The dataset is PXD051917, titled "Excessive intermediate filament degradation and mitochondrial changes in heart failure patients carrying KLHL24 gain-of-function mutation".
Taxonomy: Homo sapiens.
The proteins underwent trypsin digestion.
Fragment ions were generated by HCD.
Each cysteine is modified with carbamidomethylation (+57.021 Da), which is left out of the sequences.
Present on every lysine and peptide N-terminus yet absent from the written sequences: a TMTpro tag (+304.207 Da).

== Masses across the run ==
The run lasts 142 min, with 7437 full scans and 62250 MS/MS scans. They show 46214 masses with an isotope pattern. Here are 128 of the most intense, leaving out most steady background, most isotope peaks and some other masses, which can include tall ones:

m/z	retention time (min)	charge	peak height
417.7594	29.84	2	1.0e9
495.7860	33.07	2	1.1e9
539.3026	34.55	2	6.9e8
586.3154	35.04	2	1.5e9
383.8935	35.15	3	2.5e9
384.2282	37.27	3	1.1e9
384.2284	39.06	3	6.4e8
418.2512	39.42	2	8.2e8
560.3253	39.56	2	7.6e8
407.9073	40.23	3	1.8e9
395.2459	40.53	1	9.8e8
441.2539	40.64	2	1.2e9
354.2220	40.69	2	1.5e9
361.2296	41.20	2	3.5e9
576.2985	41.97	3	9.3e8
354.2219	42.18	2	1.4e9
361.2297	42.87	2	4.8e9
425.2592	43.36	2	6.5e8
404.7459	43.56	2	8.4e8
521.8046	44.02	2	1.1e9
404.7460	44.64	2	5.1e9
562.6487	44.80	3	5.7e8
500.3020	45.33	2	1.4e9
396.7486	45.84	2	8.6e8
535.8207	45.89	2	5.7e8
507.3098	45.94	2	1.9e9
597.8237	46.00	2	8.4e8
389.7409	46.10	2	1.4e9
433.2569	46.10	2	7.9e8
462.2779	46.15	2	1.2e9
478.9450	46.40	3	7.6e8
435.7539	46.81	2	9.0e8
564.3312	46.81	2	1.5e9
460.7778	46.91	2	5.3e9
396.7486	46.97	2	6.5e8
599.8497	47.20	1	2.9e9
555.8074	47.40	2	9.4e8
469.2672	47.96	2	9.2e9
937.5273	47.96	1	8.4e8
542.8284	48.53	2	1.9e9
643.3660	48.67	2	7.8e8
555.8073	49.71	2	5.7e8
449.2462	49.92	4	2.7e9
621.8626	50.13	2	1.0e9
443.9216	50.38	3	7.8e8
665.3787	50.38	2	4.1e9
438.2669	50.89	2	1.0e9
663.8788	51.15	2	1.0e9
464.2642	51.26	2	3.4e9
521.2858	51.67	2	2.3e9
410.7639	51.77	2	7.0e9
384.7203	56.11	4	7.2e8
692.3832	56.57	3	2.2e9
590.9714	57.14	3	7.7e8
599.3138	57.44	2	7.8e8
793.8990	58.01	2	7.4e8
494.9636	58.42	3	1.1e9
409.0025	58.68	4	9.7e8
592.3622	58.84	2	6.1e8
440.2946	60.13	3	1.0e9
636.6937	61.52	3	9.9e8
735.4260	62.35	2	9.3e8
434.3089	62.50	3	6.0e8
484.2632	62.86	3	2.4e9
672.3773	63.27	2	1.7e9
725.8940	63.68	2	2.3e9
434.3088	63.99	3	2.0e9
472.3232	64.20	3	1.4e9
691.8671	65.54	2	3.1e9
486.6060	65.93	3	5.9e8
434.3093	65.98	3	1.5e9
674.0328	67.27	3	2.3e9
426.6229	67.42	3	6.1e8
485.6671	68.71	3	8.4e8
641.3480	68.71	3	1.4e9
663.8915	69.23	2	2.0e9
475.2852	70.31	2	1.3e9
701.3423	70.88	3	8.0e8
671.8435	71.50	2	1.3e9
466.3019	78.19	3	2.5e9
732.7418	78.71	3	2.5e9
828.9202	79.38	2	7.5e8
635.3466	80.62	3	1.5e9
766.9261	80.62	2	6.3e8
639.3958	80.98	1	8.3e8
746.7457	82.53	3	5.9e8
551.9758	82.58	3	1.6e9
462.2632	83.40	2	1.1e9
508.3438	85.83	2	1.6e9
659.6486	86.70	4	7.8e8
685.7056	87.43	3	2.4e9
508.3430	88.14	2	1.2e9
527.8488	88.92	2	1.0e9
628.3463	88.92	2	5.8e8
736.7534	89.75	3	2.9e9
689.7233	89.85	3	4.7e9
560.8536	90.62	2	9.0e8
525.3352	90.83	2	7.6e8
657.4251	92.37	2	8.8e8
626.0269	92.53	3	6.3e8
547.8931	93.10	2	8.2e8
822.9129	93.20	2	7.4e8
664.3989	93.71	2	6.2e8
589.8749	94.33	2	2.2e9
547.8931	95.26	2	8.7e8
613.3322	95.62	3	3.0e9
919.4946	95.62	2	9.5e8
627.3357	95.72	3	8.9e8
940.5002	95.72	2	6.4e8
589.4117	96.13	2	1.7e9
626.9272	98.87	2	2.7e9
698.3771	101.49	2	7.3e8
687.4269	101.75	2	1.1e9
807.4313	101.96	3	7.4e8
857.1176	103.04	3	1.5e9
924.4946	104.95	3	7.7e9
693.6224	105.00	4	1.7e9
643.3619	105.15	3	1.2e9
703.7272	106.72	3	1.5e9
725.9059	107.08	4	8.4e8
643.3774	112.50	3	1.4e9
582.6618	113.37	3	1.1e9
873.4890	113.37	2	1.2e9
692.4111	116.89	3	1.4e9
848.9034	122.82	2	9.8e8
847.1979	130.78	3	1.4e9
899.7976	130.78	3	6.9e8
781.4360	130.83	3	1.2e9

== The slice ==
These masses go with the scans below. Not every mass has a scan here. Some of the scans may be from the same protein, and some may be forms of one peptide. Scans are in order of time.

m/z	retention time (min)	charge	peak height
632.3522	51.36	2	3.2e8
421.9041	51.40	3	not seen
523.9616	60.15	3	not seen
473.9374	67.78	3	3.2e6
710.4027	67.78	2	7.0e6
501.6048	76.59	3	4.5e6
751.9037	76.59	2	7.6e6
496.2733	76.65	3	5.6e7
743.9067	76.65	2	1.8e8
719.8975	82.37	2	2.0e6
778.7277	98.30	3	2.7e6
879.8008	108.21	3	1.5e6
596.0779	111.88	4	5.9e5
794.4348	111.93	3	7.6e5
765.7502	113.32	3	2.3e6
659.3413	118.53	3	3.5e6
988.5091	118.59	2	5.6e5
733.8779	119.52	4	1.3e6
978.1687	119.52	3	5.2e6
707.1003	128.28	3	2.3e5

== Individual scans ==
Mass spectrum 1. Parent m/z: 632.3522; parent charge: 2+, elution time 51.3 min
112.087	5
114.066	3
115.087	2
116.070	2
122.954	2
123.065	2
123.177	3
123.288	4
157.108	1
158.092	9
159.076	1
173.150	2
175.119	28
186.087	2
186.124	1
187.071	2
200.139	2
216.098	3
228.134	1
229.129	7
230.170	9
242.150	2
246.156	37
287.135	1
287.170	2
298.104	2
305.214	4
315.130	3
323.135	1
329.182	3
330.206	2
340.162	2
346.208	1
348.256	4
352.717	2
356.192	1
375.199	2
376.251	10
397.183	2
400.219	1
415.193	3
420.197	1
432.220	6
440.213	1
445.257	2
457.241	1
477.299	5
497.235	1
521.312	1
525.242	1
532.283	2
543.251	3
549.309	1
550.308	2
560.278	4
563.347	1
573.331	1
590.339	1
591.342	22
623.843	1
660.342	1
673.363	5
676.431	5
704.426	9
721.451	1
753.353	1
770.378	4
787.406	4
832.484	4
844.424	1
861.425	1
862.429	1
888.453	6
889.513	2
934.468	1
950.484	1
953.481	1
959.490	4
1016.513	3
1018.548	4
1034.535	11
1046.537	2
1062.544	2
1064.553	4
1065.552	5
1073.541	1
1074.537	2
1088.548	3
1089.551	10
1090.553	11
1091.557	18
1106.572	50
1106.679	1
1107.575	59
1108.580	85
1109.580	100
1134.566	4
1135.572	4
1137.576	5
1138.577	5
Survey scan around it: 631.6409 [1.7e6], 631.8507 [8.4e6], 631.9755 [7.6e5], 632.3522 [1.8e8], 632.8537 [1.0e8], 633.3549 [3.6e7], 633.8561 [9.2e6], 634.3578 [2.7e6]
Call: ATNLQGEAR - firm
From: Myosin-binding protein C, cardiac-type (MYBPC3, Q14896)
Fragment ions: 112.09 (R-17 immonium), 157.11 (y1-18), 158.09 (y1-17), 175.12 (y1), 229.13 (y2-17), 246.16 (y2), 305.21 (whole tag), 315.13 (int QGE), 329.18 (int TNL), 348.26 (a1), 356.19 (int NLQ), 375.20 (y3), 376.25 (b1), 415.19 (y4-17), 432.22 (y4), 457.24 (int TNLQ), 477.30 (b2), 543.25 (y5-17), 560.28 (y5), 563.35 (a3), 573.33 (b3-18), 591.34 (b3), 623.84 (parent-17(2+)), 673.36 (y6), 676.43 (a4), 704.43 (b4), 770.38 (y7-17), 787.41 (y7), 832.48 (b5), 888.45 (y8), 889.51 (b6), 1018.55 (b7)

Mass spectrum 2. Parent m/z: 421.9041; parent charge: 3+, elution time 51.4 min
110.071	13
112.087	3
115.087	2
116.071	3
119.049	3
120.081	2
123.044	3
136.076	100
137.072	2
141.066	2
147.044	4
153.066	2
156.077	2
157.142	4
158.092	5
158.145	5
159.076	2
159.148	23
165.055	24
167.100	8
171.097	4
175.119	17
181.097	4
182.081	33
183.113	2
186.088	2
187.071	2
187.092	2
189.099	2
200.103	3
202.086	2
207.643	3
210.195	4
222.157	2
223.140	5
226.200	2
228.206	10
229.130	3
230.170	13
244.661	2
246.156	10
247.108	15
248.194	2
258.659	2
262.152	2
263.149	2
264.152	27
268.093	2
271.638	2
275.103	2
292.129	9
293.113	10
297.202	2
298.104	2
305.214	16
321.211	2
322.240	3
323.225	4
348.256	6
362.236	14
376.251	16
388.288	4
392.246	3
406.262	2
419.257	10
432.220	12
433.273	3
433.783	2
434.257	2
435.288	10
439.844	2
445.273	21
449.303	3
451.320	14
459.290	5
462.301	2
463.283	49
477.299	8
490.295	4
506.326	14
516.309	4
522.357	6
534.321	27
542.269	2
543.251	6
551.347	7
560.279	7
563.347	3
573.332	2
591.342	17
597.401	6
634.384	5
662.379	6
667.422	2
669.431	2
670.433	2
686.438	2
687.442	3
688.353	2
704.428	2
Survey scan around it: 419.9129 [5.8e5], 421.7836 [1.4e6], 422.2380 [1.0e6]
Same neutral mass as scan 1, at another charge and at about the same time. Recurring here: that scan's b1, b2, b3, b4, y1, y2, y4 and y5.
Call: ATNLQGEAR - firm
From: Myosin-binding protein C, cardiac-type (MYBPC3, Q14896)
Fragment ions: 112.09 (R-17 immonium), 158.09 (y1-17), 175.12 (y1), 229.13 (y2-17), 246.16 (y2), 271.64 (y5-18(2+)), 305.21 (whole tag), 348.26 (a1), 376.25 (b1), 432.22 (y4), 449.30 (a2), 459.29 (b2-18), 477.30 (b2), 542.27 (y5-18), 543.25 (y5-17), 560.28 (y5), 563.35 (a3), 573.33 (b3-18), 591.34 (b3), 704.43 (b4)

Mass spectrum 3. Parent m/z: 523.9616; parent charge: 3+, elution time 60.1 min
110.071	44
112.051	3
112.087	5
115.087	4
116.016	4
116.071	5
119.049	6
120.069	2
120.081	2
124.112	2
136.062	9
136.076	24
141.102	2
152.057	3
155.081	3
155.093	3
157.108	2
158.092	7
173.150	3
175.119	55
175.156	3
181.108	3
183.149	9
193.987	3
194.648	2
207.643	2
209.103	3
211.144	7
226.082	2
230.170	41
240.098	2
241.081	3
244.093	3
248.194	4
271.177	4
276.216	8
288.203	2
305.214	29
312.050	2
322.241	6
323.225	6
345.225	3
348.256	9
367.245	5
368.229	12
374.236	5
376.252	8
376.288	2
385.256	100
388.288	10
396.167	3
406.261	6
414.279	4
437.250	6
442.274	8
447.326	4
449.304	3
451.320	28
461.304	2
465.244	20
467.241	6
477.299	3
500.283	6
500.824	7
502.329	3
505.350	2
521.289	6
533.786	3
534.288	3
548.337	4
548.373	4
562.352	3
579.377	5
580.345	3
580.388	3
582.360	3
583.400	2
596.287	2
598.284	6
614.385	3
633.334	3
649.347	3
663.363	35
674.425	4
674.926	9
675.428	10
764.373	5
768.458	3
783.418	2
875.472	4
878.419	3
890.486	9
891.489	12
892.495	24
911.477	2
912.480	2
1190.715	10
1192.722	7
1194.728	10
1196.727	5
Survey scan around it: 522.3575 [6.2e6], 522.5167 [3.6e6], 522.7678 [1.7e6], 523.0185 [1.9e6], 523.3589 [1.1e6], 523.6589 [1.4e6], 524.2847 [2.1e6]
Call: TDQDNIQK - good
From: Rho GTPase-activating protein 5 (ARHGAP5, Q13017)
Fragment ions: 305.21 (whole tag), 406.26 (b1), 451.32 (y1), 521.29 (b2), 562.35 (y2-17), 579.38 (y2), 649.35 (b3), 764.37 (b4), 878.42 (b5)

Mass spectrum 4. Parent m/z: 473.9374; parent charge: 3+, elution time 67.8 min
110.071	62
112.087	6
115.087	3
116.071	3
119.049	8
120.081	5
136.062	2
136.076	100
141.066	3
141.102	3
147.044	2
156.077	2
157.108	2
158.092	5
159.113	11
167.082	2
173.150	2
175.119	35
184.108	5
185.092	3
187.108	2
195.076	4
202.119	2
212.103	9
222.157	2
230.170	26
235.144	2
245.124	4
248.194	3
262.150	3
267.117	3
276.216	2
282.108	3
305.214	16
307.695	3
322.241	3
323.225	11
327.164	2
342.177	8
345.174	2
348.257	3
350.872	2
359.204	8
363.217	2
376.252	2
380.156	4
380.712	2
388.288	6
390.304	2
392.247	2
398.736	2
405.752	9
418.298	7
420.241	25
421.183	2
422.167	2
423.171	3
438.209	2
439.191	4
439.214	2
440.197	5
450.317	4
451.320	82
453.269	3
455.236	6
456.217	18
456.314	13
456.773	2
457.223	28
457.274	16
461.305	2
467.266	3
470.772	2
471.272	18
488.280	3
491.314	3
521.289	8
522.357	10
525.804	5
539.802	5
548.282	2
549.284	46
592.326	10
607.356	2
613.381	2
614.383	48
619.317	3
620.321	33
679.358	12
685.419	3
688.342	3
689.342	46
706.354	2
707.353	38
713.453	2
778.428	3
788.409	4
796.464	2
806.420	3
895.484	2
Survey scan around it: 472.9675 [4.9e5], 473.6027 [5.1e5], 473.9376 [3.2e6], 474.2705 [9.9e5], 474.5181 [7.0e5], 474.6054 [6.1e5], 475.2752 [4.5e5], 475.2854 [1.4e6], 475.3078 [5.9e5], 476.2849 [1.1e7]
Call: DEASVYK - good
From: Protein O-GlcNAcase (OGA, O60502)
Fragment ions: 136.08 (Y immonium), 159.11 (int SV-28), 187.11 (int SV), 305.21 (whole tag), 307.70 (y2(2+)), 392.25 (a1), 420.24 (b1), 451.32 (y1), 521.29 (a2), 549.28 (b2), 592.33 (a3), 614.38 (y2), 620.32 (b3), 679.36 (a4), 689.34 (b4-18), 707.35 (b4), 713.45 (y3), 778.43 (a5), 788.41 (b5-18), 806.42 (b5)

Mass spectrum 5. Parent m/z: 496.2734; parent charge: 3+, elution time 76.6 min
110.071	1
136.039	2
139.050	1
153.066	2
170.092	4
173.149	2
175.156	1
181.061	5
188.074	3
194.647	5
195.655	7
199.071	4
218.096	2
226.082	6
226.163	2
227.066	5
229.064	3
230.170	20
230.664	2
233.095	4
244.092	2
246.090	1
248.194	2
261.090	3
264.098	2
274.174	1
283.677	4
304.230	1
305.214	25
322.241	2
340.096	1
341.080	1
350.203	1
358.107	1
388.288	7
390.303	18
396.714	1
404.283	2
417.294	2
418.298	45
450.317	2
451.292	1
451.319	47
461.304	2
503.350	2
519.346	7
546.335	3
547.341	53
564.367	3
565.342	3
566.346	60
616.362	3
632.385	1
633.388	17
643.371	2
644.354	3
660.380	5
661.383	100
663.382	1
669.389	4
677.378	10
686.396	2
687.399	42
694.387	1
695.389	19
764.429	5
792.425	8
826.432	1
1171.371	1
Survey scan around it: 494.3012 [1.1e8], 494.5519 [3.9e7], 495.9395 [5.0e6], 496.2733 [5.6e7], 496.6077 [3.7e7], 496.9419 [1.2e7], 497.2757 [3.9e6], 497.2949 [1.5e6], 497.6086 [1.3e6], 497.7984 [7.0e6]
Call: IENMEDK - firm
From: Myosin-binding protein C, cardiac-type (MYBPC3, Q14896)
Fragment ions: 218.10 (int NM-28), 226.08 (int EN-18), 226.16 (y1(2+)), 233.10 (int ME-28), 244.09 (int EN), 246.09 (int NM), 261.09 (int ME), 283.68 (y2(2+)), 305.21 (whole tag), 390.30 (a1), 418.30 (b1), 451.32 (y1), 519.35 (a2), 547.34 (b2), 566.35 (y2), 633.39 (a3), 643.37 (b3-18), 644.35 (b3-17), 661.38 (b3), 677.38 (y3-18), 695.39 (y3), 764.43 (a4), 792.43 (b4), 826.43 (y4)

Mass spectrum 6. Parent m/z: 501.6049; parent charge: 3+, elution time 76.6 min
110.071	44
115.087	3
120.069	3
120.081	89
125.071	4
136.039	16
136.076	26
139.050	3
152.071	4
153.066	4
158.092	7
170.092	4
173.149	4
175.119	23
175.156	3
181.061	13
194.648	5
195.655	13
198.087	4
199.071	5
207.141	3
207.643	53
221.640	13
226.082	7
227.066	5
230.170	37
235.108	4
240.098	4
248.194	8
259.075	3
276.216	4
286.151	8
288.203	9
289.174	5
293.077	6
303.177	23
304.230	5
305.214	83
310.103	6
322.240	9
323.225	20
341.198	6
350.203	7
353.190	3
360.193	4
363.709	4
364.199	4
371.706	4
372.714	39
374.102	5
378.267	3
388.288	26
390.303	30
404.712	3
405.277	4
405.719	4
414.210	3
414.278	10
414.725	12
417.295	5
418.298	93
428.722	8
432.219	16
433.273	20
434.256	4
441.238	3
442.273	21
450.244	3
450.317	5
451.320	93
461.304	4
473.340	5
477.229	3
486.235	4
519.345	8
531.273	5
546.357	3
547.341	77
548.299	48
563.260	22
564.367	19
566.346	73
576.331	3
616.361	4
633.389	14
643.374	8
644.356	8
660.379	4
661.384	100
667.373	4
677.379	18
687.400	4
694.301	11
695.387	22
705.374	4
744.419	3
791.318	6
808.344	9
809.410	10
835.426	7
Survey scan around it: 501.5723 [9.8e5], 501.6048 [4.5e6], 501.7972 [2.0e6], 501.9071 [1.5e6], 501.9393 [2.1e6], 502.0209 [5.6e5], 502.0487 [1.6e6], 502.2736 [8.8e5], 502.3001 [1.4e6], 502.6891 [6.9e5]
Against scan 5, this peptide measures about 15.99 Da heavier. Recurring here: scan 5's b1, b2, b3, y1, y2 and y3.
Call: IENM[Oxidation]EDK - firm
From: Myosin-binding protein C, cardiac-type (MYBPC3, Q14896)
Fragment ions: 305.21 (whole tag), 390.30 (a1), 418.30 (b1), 451.32 (y1), 519.35 (a2), 547.34 (b2), 566.35 (y2), 633.39 (a3), 643.37 (b3-18), 644.36 (b3-17), 661.38 (b3), 677.38 (y3-18), 695.39 (y3), 744.42 (b4-64)
Probable second peptide in the scan: QDFNMMEQR/3 at m/z 501.57, with 175.12 (y1), 303.18 (y2), 432.22 (y3), 548.30 (b2), 563.26 (y4), 694.30 (y5), 808.34 (y6), 809.41 (b4)

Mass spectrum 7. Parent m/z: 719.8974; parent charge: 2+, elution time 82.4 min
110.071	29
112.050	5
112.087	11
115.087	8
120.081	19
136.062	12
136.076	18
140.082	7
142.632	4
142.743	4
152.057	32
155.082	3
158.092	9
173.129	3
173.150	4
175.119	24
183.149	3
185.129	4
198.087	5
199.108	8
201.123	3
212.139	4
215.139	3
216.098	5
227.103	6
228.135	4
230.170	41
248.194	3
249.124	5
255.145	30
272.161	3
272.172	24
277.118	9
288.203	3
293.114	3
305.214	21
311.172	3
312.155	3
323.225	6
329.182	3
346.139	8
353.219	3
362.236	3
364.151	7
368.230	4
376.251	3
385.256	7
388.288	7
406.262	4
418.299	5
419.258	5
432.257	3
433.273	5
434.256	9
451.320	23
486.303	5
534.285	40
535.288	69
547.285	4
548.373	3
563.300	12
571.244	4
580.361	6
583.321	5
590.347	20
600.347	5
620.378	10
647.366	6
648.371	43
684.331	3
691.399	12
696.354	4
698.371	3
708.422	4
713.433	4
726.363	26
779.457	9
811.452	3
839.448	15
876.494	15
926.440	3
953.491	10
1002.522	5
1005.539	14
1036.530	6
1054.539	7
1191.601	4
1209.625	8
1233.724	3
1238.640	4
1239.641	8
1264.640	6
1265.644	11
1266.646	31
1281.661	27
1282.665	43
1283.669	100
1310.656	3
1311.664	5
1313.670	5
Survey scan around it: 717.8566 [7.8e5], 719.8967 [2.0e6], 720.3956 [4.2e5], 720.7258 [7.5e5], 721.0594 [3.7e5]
Call: EEYINTLPR - firm
From: Rho GTPase-activating protein 5 (ARHGAP5, Q13017)
Fragment ions: 112.09 (R-17 immonium), 136.08 (Y immonium), 158.09 (y1-17), 175.12 (y1), 255.15 (y2-17), 272.17 (y2), 305.21 (whole tag), 311.17 (int INT-18), 329.18 (int INT), 368.23 (y3-17), 385.26 (y3), 406.26 (a1), 434.26 (b1), 486.30 (y4), 563.30 (b2), 583.32 (y5-17), 600.35 (y5), 698.37 (a3), 713.43 (y6), 726.36 (b3), 811.45 (a4), 839.45 (b4), 876.49 (y7), 953.49 (b5), 1005.54 (y8), 1036.53 (b6-18), 1054.54 (b6)

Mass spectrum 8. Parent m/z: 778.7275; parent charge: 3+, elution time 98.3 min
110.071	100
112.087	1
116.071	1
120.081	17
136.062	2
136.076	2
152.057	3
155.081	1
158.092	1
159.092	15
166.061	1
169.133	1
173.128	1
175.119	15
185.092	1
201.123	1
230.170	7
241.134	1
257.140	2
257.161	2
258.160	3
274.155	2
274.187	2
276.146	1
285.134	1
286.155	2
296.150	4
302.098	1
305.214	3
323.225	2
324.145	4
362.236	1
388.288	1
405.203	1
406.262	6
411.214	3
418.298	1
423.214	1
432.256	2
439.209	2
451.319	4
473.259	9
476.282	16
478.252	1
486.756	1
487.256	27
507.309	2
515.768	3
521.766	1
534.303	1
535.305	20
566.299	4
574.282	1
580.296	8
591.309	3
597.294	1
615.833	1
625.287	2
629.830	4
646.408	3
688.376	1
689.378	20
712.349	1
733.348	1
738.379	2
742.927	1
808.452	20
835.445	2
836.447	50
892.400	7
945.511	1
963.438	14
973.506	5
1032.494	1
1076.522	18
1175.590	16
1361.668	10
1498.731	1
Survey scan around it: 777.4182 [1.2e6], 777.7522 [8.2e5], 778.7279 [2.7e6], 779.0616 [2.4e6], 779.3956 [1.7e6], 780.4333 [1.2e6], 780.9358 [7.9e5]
Call: TEPGFHWVIADGEDTTVR - firm
From: Deoxyribonuclease-1-like 1 (DNASE1L1, P49184)
Fragment ions: 110.07 (H immonium), 112.09 (R-17 immonium), 120.08 (F immonium), 155.08 (int PG), 158.09 (y1-17), 159.09 (W immonium), 173.13 (int TV-28), 175.12 (y1), 201.12 (int TV), 257.14 (int FH-28), 257.16 (y2-17), 258.16 (int WV-28), 274.19 (y2), 285.13 (int FH), 286.16 (int WV), 296.15 (int HW-28), 302.10 (int DGE), 305.21 (whole tag), 324.15 (int HW), 406.26 (b1), 423.21 (int HWV), 439.21 (int PGFH), 476.28 (y4), 478.25 (b6-18(2+)), 487.26 (b6(2+)), 507.31 (a2), 535.31 (b2), 574.28 (y5-17), 580.30 (b7(2+)), 591.31 (y5), 625.29 (int PGFHW), 629.83 (b8(2+)), 689.38 (b4), 808.45 (a5), 836.45 (b5), 892.40 (y8), 945.51 (a6), 963.44 (y9), 973.51 (b6), 1076.52 (y10), 1175.59 (y11), 1361.67 (y12), 1498.73 (y13)

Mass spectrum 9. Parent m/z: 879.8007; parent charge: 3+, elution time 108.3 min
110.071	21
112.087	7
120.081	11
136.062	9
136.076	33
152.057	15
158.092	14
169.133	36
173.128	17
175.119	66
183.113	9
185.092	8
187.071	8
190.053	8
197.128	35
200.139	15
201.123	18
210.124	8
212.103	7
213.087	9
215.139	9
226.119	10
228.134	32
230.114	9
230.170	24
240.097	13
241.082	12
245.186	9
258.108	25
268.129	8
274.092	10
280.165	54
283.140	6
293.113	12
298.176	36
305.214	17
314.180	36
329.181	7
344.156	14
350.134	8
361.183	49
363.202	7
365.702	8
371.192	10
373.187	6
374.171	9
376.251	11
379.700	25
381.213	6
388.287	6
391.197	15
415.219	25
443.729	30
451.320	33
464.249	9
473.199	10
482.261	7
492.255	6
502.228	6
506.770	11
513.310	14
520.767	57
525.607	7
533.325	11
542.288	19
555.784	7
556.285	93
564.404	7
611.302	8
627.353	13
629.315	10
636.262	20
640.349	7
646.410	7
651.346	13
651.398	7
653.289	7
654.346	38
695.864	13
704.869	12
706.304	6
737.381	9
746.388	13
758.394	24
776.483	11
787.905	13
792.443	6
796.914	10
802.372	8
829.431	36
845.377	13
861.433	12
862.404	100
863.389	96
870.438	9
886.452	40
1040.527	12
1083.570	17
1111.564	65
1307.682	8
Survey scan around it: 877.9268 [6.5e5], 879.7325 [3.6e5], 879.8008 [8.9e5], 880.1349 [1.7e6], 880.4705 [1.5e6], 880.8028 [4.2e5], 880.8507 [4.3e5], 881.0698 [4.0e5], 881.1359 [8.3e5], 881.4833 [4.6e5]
Call: AHNMAGPGAPVTTTEPVTVQEIL - firm
From: Myosin-binding protein C, cardiac-type (MYBPC3, Q14896)
Fragment ions: 110.07 (H immonium), 212.10 (int GPG), 226.12 (int AGP), 245.19 (y2), 280.17 (int PVT-18), 283.14 (int AGPG), 298.18 (int PVT), 305.21 (whole tag), 314.18 (b3(2+)), 329.18 (int TVQ), 371.19 (int QEI), 376.25 (b1), 379.70 (b4(2+)), 415.22 (b5(2+)), 443.73 (b6(2+)), 492.26 (b7(2+)), 513.31 (b2), 520.77 (b8(2+)), 556.29 (b9(2+)), 627.35 (b3), 629.32 (int PVTTTE), 654.35 (b11(2+)), 695.86 (b12-18(2+)), 704.87 (b12(2+)), 746.39 (b13-18(2+)), 758.39 (b4), 796.91 (b14-18(2+)), 829.43 (b5), 861.43 (b15-18(2+)), 870.44 (b15(2+)), 886.45 (b6), 1040.53 (b8), 1083.57 (a9), 1111.56 (b9), 1307.68 (b11)

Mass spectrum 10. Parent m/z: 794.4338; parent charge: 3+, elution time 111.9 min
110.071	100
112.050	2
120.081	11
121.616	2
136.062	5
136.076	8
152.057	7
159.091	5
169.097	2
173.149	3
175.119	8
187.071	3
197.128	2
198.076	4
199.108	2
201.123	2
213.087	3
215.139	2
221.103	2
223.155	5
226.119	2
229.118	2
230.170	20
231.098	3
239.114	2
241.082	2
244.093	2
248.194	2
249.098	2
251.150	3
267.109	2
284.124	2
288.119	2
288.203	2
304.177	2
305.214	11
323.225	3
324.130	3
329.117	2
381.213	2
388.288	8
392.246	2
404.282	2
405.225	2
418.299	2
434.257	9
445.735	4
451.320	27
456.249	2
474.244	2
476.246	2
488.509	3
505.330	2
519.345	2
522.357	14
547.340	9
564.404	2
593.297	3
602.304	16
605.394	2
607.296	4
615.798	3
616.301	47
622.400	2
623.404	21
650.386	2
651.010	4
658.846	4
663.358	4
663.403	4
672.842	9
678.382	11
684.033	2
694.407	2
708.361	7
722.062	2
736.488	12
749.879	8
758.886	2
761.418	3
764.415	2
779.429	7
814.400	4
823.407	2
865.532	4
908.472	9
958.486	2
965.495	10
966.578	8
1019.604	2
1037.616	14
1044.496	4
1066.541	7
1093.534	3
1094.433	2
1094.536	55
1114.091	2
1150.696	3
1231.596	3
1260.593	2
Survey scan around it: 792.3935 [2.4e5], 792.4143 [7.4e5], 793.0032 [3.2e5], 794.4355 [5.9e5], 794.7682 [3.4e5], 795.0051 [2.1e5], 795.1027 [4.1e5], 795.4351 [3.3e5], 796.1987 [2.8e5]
Call: ELMTEGEHIATEITAK - firm
From: Rho GTPase-activating protein 5 (ARHGAP5, Q13017)
Fragment ions: 110.07 (H immonium), 187.07 (int EG), 197.13 (int IT-18), 213.09 (int TE-18), 215.14 (int IT), 223.16 (int HI-28), 231.10 (int TE), 239.11 (int EH-28), 249.10 (int EH-18), 251.15 (int HI), 267.11 (int EH), 288.12 (int TEG), 305.21 (whole tag), 324.13 (int GEH), 434.26 (b1), 451.32 (y1), 505.33 (y2-17), 519.35 (a2), 522.36 (y2), 547.34 (b2), 605.39 (y3-18), 607.30 (b8-18(2+)), 616.30 (b8(2+)), 623.40 (y3), 650.39 (a3), 672.84 (b9(2+)), 678.38 (b3), 708.36 (b10(2+)), 736.49 (y4), 749.88 (b11-18(2+)), 758.89 (b11(2+)), 761.42 (b4-18), 779.43 (b4), 814.40 (b12-18(2+)), 823.41 (b12(2+)), 865.53 (y5), 908.47 (b5), 965.50 (b6), 966.58 (y6), 1019.60 (y7-18), 1037.62 (y7), 1066.54 (a7), 1094.54 (b7), 1150.70 (y8), 1231.60 (b8)

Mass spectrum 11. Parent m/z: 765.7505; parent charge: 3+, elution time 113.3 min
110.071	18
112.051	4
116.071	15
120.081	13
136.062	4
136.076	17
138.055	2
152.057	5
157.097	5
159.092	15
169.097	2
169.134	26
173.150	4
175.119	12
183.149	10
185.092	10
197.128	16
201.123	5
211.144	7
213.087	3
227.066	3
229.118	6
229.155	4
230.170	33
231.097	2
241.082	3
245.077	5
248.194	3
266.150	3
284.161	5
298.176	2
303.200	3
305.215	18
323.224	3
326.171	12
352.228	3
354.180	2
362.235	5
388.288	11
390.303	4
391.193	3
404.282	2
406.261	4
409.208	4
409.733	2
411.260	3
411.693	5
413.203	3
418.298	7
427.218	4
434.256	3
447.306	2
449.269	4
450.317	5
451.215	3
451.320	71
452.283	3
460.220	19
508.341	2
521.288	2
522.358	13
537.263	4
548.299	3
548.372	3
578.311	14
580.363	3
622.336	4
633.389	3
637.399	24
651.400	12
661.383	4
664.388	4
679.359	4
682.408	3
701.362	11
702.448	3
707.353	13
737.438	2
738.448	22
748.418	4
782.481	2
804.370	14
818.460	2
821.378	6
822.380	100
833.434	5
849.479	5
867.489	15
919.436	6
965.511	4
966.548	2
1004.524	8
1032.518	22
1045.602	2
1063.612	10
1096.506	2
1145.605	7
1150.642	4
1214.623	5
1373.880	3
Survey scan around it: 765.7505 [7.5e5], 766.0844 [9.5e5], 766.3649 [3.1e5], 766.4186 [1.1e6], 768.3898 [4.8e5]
Call: GSEEDPLLSPVETWK - firm
From: Rho GTPase-activating protein 5 (ARHGAP5, Q13017)
Fragment ions: 157.10 (int SP-28), 159.09 (W immonium), 169.13 (int PV-28), 183.15 (int PL-28), 185.09 (int SP), 197.13 (int PV), 201.12 (int LS), 211.14 (int PL), 213.09 (int DP), 227.07 (int ED-18), 229.12 (int VE), 231.10 (int ET), 245.08 (int ED), 266.15 (int SPV-18), 284.16 (int SPV), 298.18 (int LSP), 305.22 (whole tag), 326.17 (int DPL), 362.24 (b1), 411.26 (int PLLS), 413.20 (int SPVE), 427.22 (int PVET), 449.27 (b2), 451.32 (y1), 578.31 (b3), 637.40 (y2), 679.36 (a4), 707.35 (b4), 737.44 (y10(2+)), 738.45 (y3), 804.37 (b5-18), 822.38 (b5), 849.48 (y4-18), 867.49 (y4), 919.44 (b6), 1004.52 (a7), 1032.52 (b7), 1045.60 (y6-18), 1063.61 (y6), 1145.61 (b8), 1150.64 (y7), 1214.62 (b9-18)

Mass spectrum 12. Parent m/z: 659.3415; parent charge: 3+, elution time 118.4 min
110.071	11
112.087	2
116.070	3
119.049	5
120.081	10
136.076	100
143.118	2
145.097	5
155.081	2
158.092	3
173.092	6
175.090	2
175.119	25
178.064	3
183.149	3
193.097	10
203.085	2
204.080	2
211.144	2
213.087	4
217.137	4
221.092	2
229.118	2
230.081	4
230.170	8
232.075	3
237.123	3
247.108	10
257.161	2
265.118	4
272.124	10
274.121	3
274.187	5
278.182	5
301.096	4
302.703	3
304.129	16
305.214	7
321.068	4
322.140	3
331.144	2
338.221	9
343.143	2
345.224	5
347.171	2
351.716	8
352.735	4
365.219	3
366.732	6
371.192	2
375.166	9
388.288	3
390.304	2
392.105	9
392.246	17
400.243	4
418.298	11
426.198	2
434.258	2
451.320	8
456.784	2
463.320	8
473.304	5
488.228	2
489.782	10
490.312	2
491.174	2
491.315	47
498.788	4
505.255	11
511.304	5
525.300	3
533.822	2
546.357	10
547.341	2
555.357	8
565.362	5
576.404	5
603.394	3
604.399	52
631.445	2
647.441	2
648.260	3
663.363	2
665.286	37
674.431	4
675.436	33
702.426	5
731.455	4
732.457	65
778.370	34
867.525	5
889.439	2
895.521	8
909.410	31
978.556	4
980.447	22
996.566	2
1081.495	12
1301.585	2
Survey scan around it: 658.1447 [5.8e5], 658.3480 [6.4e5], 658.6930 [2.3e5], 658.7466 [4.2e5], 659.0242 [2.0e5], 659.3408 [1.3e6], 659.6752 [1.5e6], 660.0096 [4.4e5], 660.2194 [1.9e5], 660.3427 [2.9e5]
Call: SVIAGYTAMLCCAVR - firm
From: Myosin-binding protein C, cardiac-type (MYBPC3, Q14896)
Fragment ions: 112.09 (R-17 immonium), 136.08 (Y immonium), 145.10 (int TA-28), 155.08 (int TA-18), 158.09 (y1-17), 173.09 (int TA), 175.09 (int AM-28), 175.12 (y1), 193.10 (int GY-28), 203.09 (int AM), 204.08 (int CA-28), 221.09 (int GY), 232.08 (int CA), 237.12 (int YT-28), 247.11 (int YT-18), 257.16 (y2-17), 265.12 (int YT), 274.12 (int LC), 274.19 (y2), 304.13 (int GYT-18), 305.21 (whole tag), 321.07 (int CC), 322.14 (int GYT), 331.14 (int CAV), 345.22 (y3), 392.11 (int CCA), 392.25 (b1), 463.32 (a2), 473.30 (b2-18), 488.23 (y4-17), 491.17 (int CCAV), 491.32 (b2), 505.26 (y4), 576.40 (a3), 604.40 (b3), 647.44 (a4), 648.26 (y5-17), 665.29 (y5), 675.44 (b4), 732.46 (b5), 778.37 (y6), 867.53 (a6), 895.52 (b6), 909.41 (y7), 978.56 (b7-18), 980.45 (y8), 996.57 (b7), 1081.50 (y9), 1301.59 (y11)

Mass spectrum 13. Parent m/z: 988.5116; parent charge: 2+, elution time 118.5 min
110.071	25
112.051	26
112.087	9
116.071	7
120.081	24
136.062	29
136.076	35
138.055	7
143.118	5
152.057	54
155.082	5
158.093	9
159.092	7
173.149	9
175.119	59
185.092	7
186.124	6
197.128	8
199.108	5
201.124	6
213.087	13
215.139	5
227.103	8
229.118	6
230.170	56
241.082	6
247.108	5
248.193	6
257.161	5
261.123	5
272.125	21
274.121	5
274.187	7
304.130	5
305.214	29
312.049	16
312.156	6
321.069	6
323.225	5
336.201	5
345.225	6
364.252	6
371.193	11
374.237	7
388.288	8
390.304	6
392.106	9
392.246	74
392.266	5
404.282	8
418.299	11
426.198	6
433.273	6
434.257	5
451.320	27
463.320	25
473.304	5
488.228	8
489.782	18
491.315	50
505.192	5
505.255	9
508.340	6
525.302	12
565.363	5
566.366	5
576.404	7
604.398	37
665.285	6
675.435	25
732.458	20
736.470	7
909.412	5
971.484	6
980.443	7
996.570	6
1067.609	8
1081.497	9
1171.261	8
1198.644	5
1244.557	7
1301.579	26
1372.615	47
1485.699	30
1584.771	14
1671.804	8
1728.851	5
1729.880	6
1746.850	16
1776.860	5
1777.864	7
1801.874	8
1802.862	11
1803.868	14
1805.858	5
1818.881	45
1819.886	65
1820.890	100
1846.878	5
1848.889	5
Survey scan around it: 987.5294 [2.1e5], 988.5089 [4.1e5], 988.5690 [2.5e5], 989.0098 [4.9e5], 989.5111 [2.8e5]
The same neutral mass as scan 12, at another charge and at about the same time. Shared peaks include scan 12's y2, y3, y4, y5, y7, y8, y9 and y11.
Call: SVIAGYTAMLCCAVR - firm
From: Myosin-binding protein C, cardiac-type (MYBPC3, Q14896)
Fragment ions: 112.09 (R-17 immonium), 136.08 (Y immonium), 158.09 (y1-17), 175.12 (y1), 257.16 (y2-17), 274.19 (y2), 304.13 (int TAM), 305.21 (whole tag), 345.23 (y3), 364.25 (a1), 392.11 (int CCA), 392.25 (b1), 463.32 (a2), 473.30 (b2-18), 488.23 (y4-17), 491.32 (b2), 505.19 (int LCCA), 505.26 (y4), 576.40 (a3), 604.40 (b3), 665.29 (y5), 675.44 (b4), 732.46 (b5), 909.41 (y7), 980.44 (y8), 996.57 (b7), 1067.61 (b8), 1081.50 (y9), 1198.64 (b9), 1244.56 (y10), 1301.58 (y11), 1372.62 (y12), 1485.70 (y13), 1584.77 (y14)

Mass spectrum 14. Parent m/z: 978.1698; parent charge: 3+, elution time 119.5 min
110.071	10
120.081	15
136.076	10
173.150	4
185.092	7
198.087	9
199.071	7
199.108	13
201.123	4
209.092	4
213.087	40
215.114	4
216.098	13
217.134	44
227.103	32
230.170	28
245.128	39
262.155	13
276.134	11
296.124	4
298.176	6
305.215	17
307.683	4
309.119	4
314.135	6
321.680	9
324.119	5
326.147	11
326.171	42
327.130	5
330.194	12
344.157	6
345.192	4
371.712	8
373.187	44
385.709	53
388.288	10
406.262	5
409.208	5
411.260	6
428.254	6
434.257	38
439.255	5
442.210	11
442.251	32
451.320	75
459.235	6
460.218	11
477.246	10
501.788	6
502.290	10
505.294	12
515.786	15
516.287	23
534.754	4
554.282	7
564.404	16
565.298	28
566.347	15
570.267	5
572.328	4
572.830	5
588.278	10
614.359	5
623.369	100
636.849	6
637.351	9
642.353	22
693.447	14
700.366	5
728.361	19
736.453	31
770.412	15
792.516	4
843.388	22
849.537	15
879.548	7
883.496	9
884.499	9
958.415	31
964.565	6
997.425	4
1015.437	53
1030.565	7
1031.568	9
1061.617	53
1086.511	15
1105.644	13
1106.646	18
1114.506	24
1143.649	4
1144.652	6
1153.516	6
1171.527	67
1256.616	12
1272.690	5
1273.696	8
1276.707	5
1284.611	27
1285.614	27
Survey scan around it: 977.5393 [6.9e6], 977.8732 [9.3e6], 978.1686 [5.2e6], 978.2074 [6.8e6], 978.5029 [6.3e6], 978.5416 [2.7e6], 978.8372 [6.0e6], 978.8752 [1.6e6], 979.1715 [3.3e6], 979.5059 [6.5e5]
Call: EMYDDGVGLPFQSQPDLIGDK - firm
From: Protein O-GlcNAcase (OGA, O60502)
Fragment ions: 120.08 (F immonium), 136.08 (Y immonium), 185.09 (int PD-28), 198.09 (int QS-18), 213.09 (int PD), 216.10 (int QS), 217.13 (int PF-28), 245.13 (int PF), 276.13 (int FQ), 305.22 (whole tag), 326.15 (int QSQ-18), 326.17 (int PDL), 344.16 (int QSQ), 373.19 (int PFQ), 406.26 (a1), 434.26 (b1), 439.26 (int PDLI), 451.32 (y1), 460.22 (int PFQS), 565.30 (b2), 566.35 (y2), 588.28 (int PFQSQ), 623.37 (y3), 700.37 (a3), 728.36 (b3), 736.45 (y4), 843.39 (b4), 849.54 (y5), 958.42 (b5), 964.57 (y6), 997.43 (b6-18), 1015.44 (b6), 1061.62 (y7), 1086.51 (a7), 1114.51 (b7), 1153.52 (b8-18), 1171.53 (b8), 1256.62 (a9), 1276.71 (y9), 1284.61 (b9), 1285.61 (b9 13C)

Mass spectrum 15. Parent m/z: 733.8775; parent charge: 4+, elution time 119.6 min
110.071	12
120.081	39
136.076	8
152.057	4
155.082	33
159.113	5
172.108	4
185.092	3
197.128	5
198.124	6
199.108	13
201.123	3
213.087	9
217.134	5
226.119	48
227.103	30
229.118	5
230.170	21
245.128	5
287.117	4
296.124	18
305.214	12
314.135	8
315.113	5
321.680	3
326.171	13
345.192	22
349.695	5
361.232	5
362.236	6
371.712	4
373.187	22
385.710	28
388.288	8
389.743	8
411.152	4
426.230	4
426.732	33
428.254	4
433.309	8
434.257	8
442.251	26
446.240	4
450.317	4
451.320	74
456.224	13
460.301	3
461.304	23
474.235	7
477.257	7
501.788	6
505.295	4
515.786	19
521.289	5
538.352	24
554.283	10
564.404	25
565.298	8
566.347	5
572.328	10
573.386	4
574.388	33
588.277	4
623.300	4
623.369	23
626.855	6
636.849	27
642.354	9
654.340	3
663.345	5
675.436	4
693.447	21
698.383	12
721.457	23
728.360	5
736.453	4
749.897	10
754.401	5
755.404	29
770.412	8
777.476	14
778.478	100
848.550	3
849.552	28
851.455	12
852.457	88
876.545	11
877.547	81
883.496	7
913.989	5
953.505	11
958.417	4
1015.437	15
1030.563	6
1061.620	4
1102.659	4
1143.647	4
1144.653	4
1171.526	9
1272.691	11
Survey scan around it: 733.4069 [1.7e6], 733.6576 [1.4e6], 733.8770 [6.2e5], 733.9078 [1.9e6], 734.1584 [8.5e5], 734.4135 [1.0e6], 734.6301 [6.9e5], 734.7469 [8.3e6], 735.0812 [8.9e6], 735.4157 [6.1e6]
Same neutral mass as scan 14, at another charge and at about the same time. Recurring here: that scan's b5, b6, b8, y1, y2, y3, y4 and y7.
Call: EMYDDGVGLPFQSQPDLIGDK - firm
From: Protein O-GlcNAcase (OGA, O60502)
Fragment ions: 120.08 (F immonium), 136.08 (Y immonium), 305.21 (whole tag), 433.31 (y1-18), 434.26 (b1), 451.32 (y1), 565.30 (b2), 566.35 (y2), 623.37 (y3), 728.36 (b3), 736.45 (y4), 958.42 (b5), 1015.44 (b6), 1061.62 (y7), 1171.53 (b8)
Probable second peptide in the scan: GVLFGVPGAFTPGCSK/3 at m/z 734.75, with 461.30 (b2), 538.35 (y2), 574.39 (b3), 698.38 (y3), 721.46 (b4), 755.40 (y4), 778.48 (b5), 852.46 (y5), 877.55 (b6), 953.51 (y6), 1102.66 (b9)

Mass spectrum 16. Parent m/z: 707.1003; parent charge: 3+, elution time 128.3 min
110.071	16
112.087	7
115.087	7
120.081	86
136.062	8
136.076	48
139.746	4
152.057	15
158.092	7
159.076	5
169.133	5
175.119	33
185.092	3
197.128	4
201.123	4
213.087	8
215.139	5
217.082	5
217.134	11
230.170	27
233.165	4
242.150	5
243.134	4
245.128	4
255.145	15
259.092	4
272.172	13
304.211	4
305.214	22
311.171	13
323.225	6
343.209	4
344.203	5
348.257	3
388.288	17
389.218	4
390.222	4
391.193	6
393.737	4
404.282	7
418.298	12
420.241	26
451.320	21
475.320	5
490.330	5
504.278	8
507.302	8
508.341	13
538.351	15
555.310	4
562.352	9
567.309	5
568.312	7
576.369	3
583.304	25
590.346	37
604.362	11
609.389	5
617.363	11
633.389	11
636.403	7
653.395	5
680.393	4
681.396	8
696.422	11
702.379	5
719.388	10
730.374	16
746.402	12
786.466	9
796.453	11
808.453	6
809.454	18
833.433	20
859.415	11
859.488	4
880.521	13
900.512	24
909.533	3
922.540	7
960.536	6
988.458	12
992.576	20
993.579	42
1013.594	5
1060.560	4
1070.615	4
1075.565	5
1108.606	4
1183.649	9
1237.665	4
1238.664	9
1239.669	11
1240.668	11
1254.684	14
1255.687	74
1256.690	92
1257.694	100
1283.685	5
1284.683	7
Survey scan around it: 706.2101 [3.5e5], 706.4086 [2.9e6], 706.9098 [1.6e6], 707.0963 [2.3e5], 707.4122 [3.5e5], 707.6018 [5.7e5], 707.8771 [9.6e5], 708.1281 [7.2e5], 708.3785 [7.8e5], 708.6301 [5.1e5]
Call: VGEPVNLLIPFQGK - good
From: Myosin-binding protein C, cardiac-type (MYBPC3, Q14896)
Fragment ions: 120.08 (F immonium), 305.21 (whole tag), 404.28 (b1), 451.32 (y1), 490.33 (y2-18), 508.34 (y2), 562.35 (a3), 590.35 (b3), 636.40 (y3), 786.47 (b5), 880.52 (y5), 900.51 (b6), 1013.59 (b7)

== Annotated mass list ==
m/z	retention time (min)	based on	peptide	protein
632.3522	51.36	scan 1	ATNLQGEAR	MYBPC3
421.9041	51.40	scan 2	ATNLQGEAR	MYBPC3
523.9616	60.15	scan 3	TDQDNIQK	ARHGAP5
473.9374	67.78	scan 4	DEASVYK	OGA
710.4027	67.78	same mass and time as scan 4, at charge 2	DEASVYK	OGA
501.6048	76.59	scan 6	IENM[Oxidation]EDK	MYBPC3
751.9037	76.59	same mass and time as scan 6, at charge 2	IENM[Oxidation]EDK	MYBPC3
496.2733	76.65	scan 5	IENMEDK	MYBPC3
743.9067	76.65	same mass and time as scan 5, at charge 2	IENMEDK	MYBPC3
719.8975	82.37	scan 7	EEYINTLPR	ARHGAP5
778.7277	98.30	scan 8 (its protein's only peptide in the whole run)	TEPGFHWVIADGEDTTVR	DNASE1L1 (rests on one peptide)
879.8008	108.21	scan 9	AHNMAGPGAPVTTTEPVTVQEIL	MYBPC3
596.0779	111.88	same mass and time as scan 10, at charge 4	ELMTEGEHIATEITAK	ARHGAP5
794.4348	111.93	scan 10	ELMTEGEHIATEITAK	ARHGAP5
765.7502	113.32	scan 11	GSEEDPLLSPVETWK	ARHGAP5
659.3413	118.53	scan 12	SVIAGYTAMLCCAVR	MYBPC3
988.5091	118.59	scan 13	SVIAGYTAMLCCAVR	MYBPC3
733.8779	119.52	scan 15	EMYDDGVGLPFQSQPDLIGDK	OGA
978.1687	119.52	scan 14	EMYDDGVGLPFQSQPDLIGDK	OGA
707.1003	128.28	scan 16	VGEPVNLLIPFQGK	MYBPC3

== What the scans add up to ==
- Scans 1, 2, 5, 6, 9, 12, 13 and 16: 5 peptides of Myosin-binding protein C, cardiac-type (MYBPC3, Q14896). These scans cover residues 946-968, 987-1000, 1049-1055, 1191-1205 and 1255-1263 of its 1274 residues.
- Scans 3, 7, 10 and 11: 4 peptides of Rho GTPase-activating protein 5 (ARHGAP5, Q13017). These scans cover residues 336-344, 899-914, 1194-1208 and 1303-1310 of its 1502 residues.
- Scans 4, 14 and 15: 2 peptides of Protein O-GlcNAcase (OGA, O60502). These scans cover residues 724-730 and 734-754 of its 916 residues.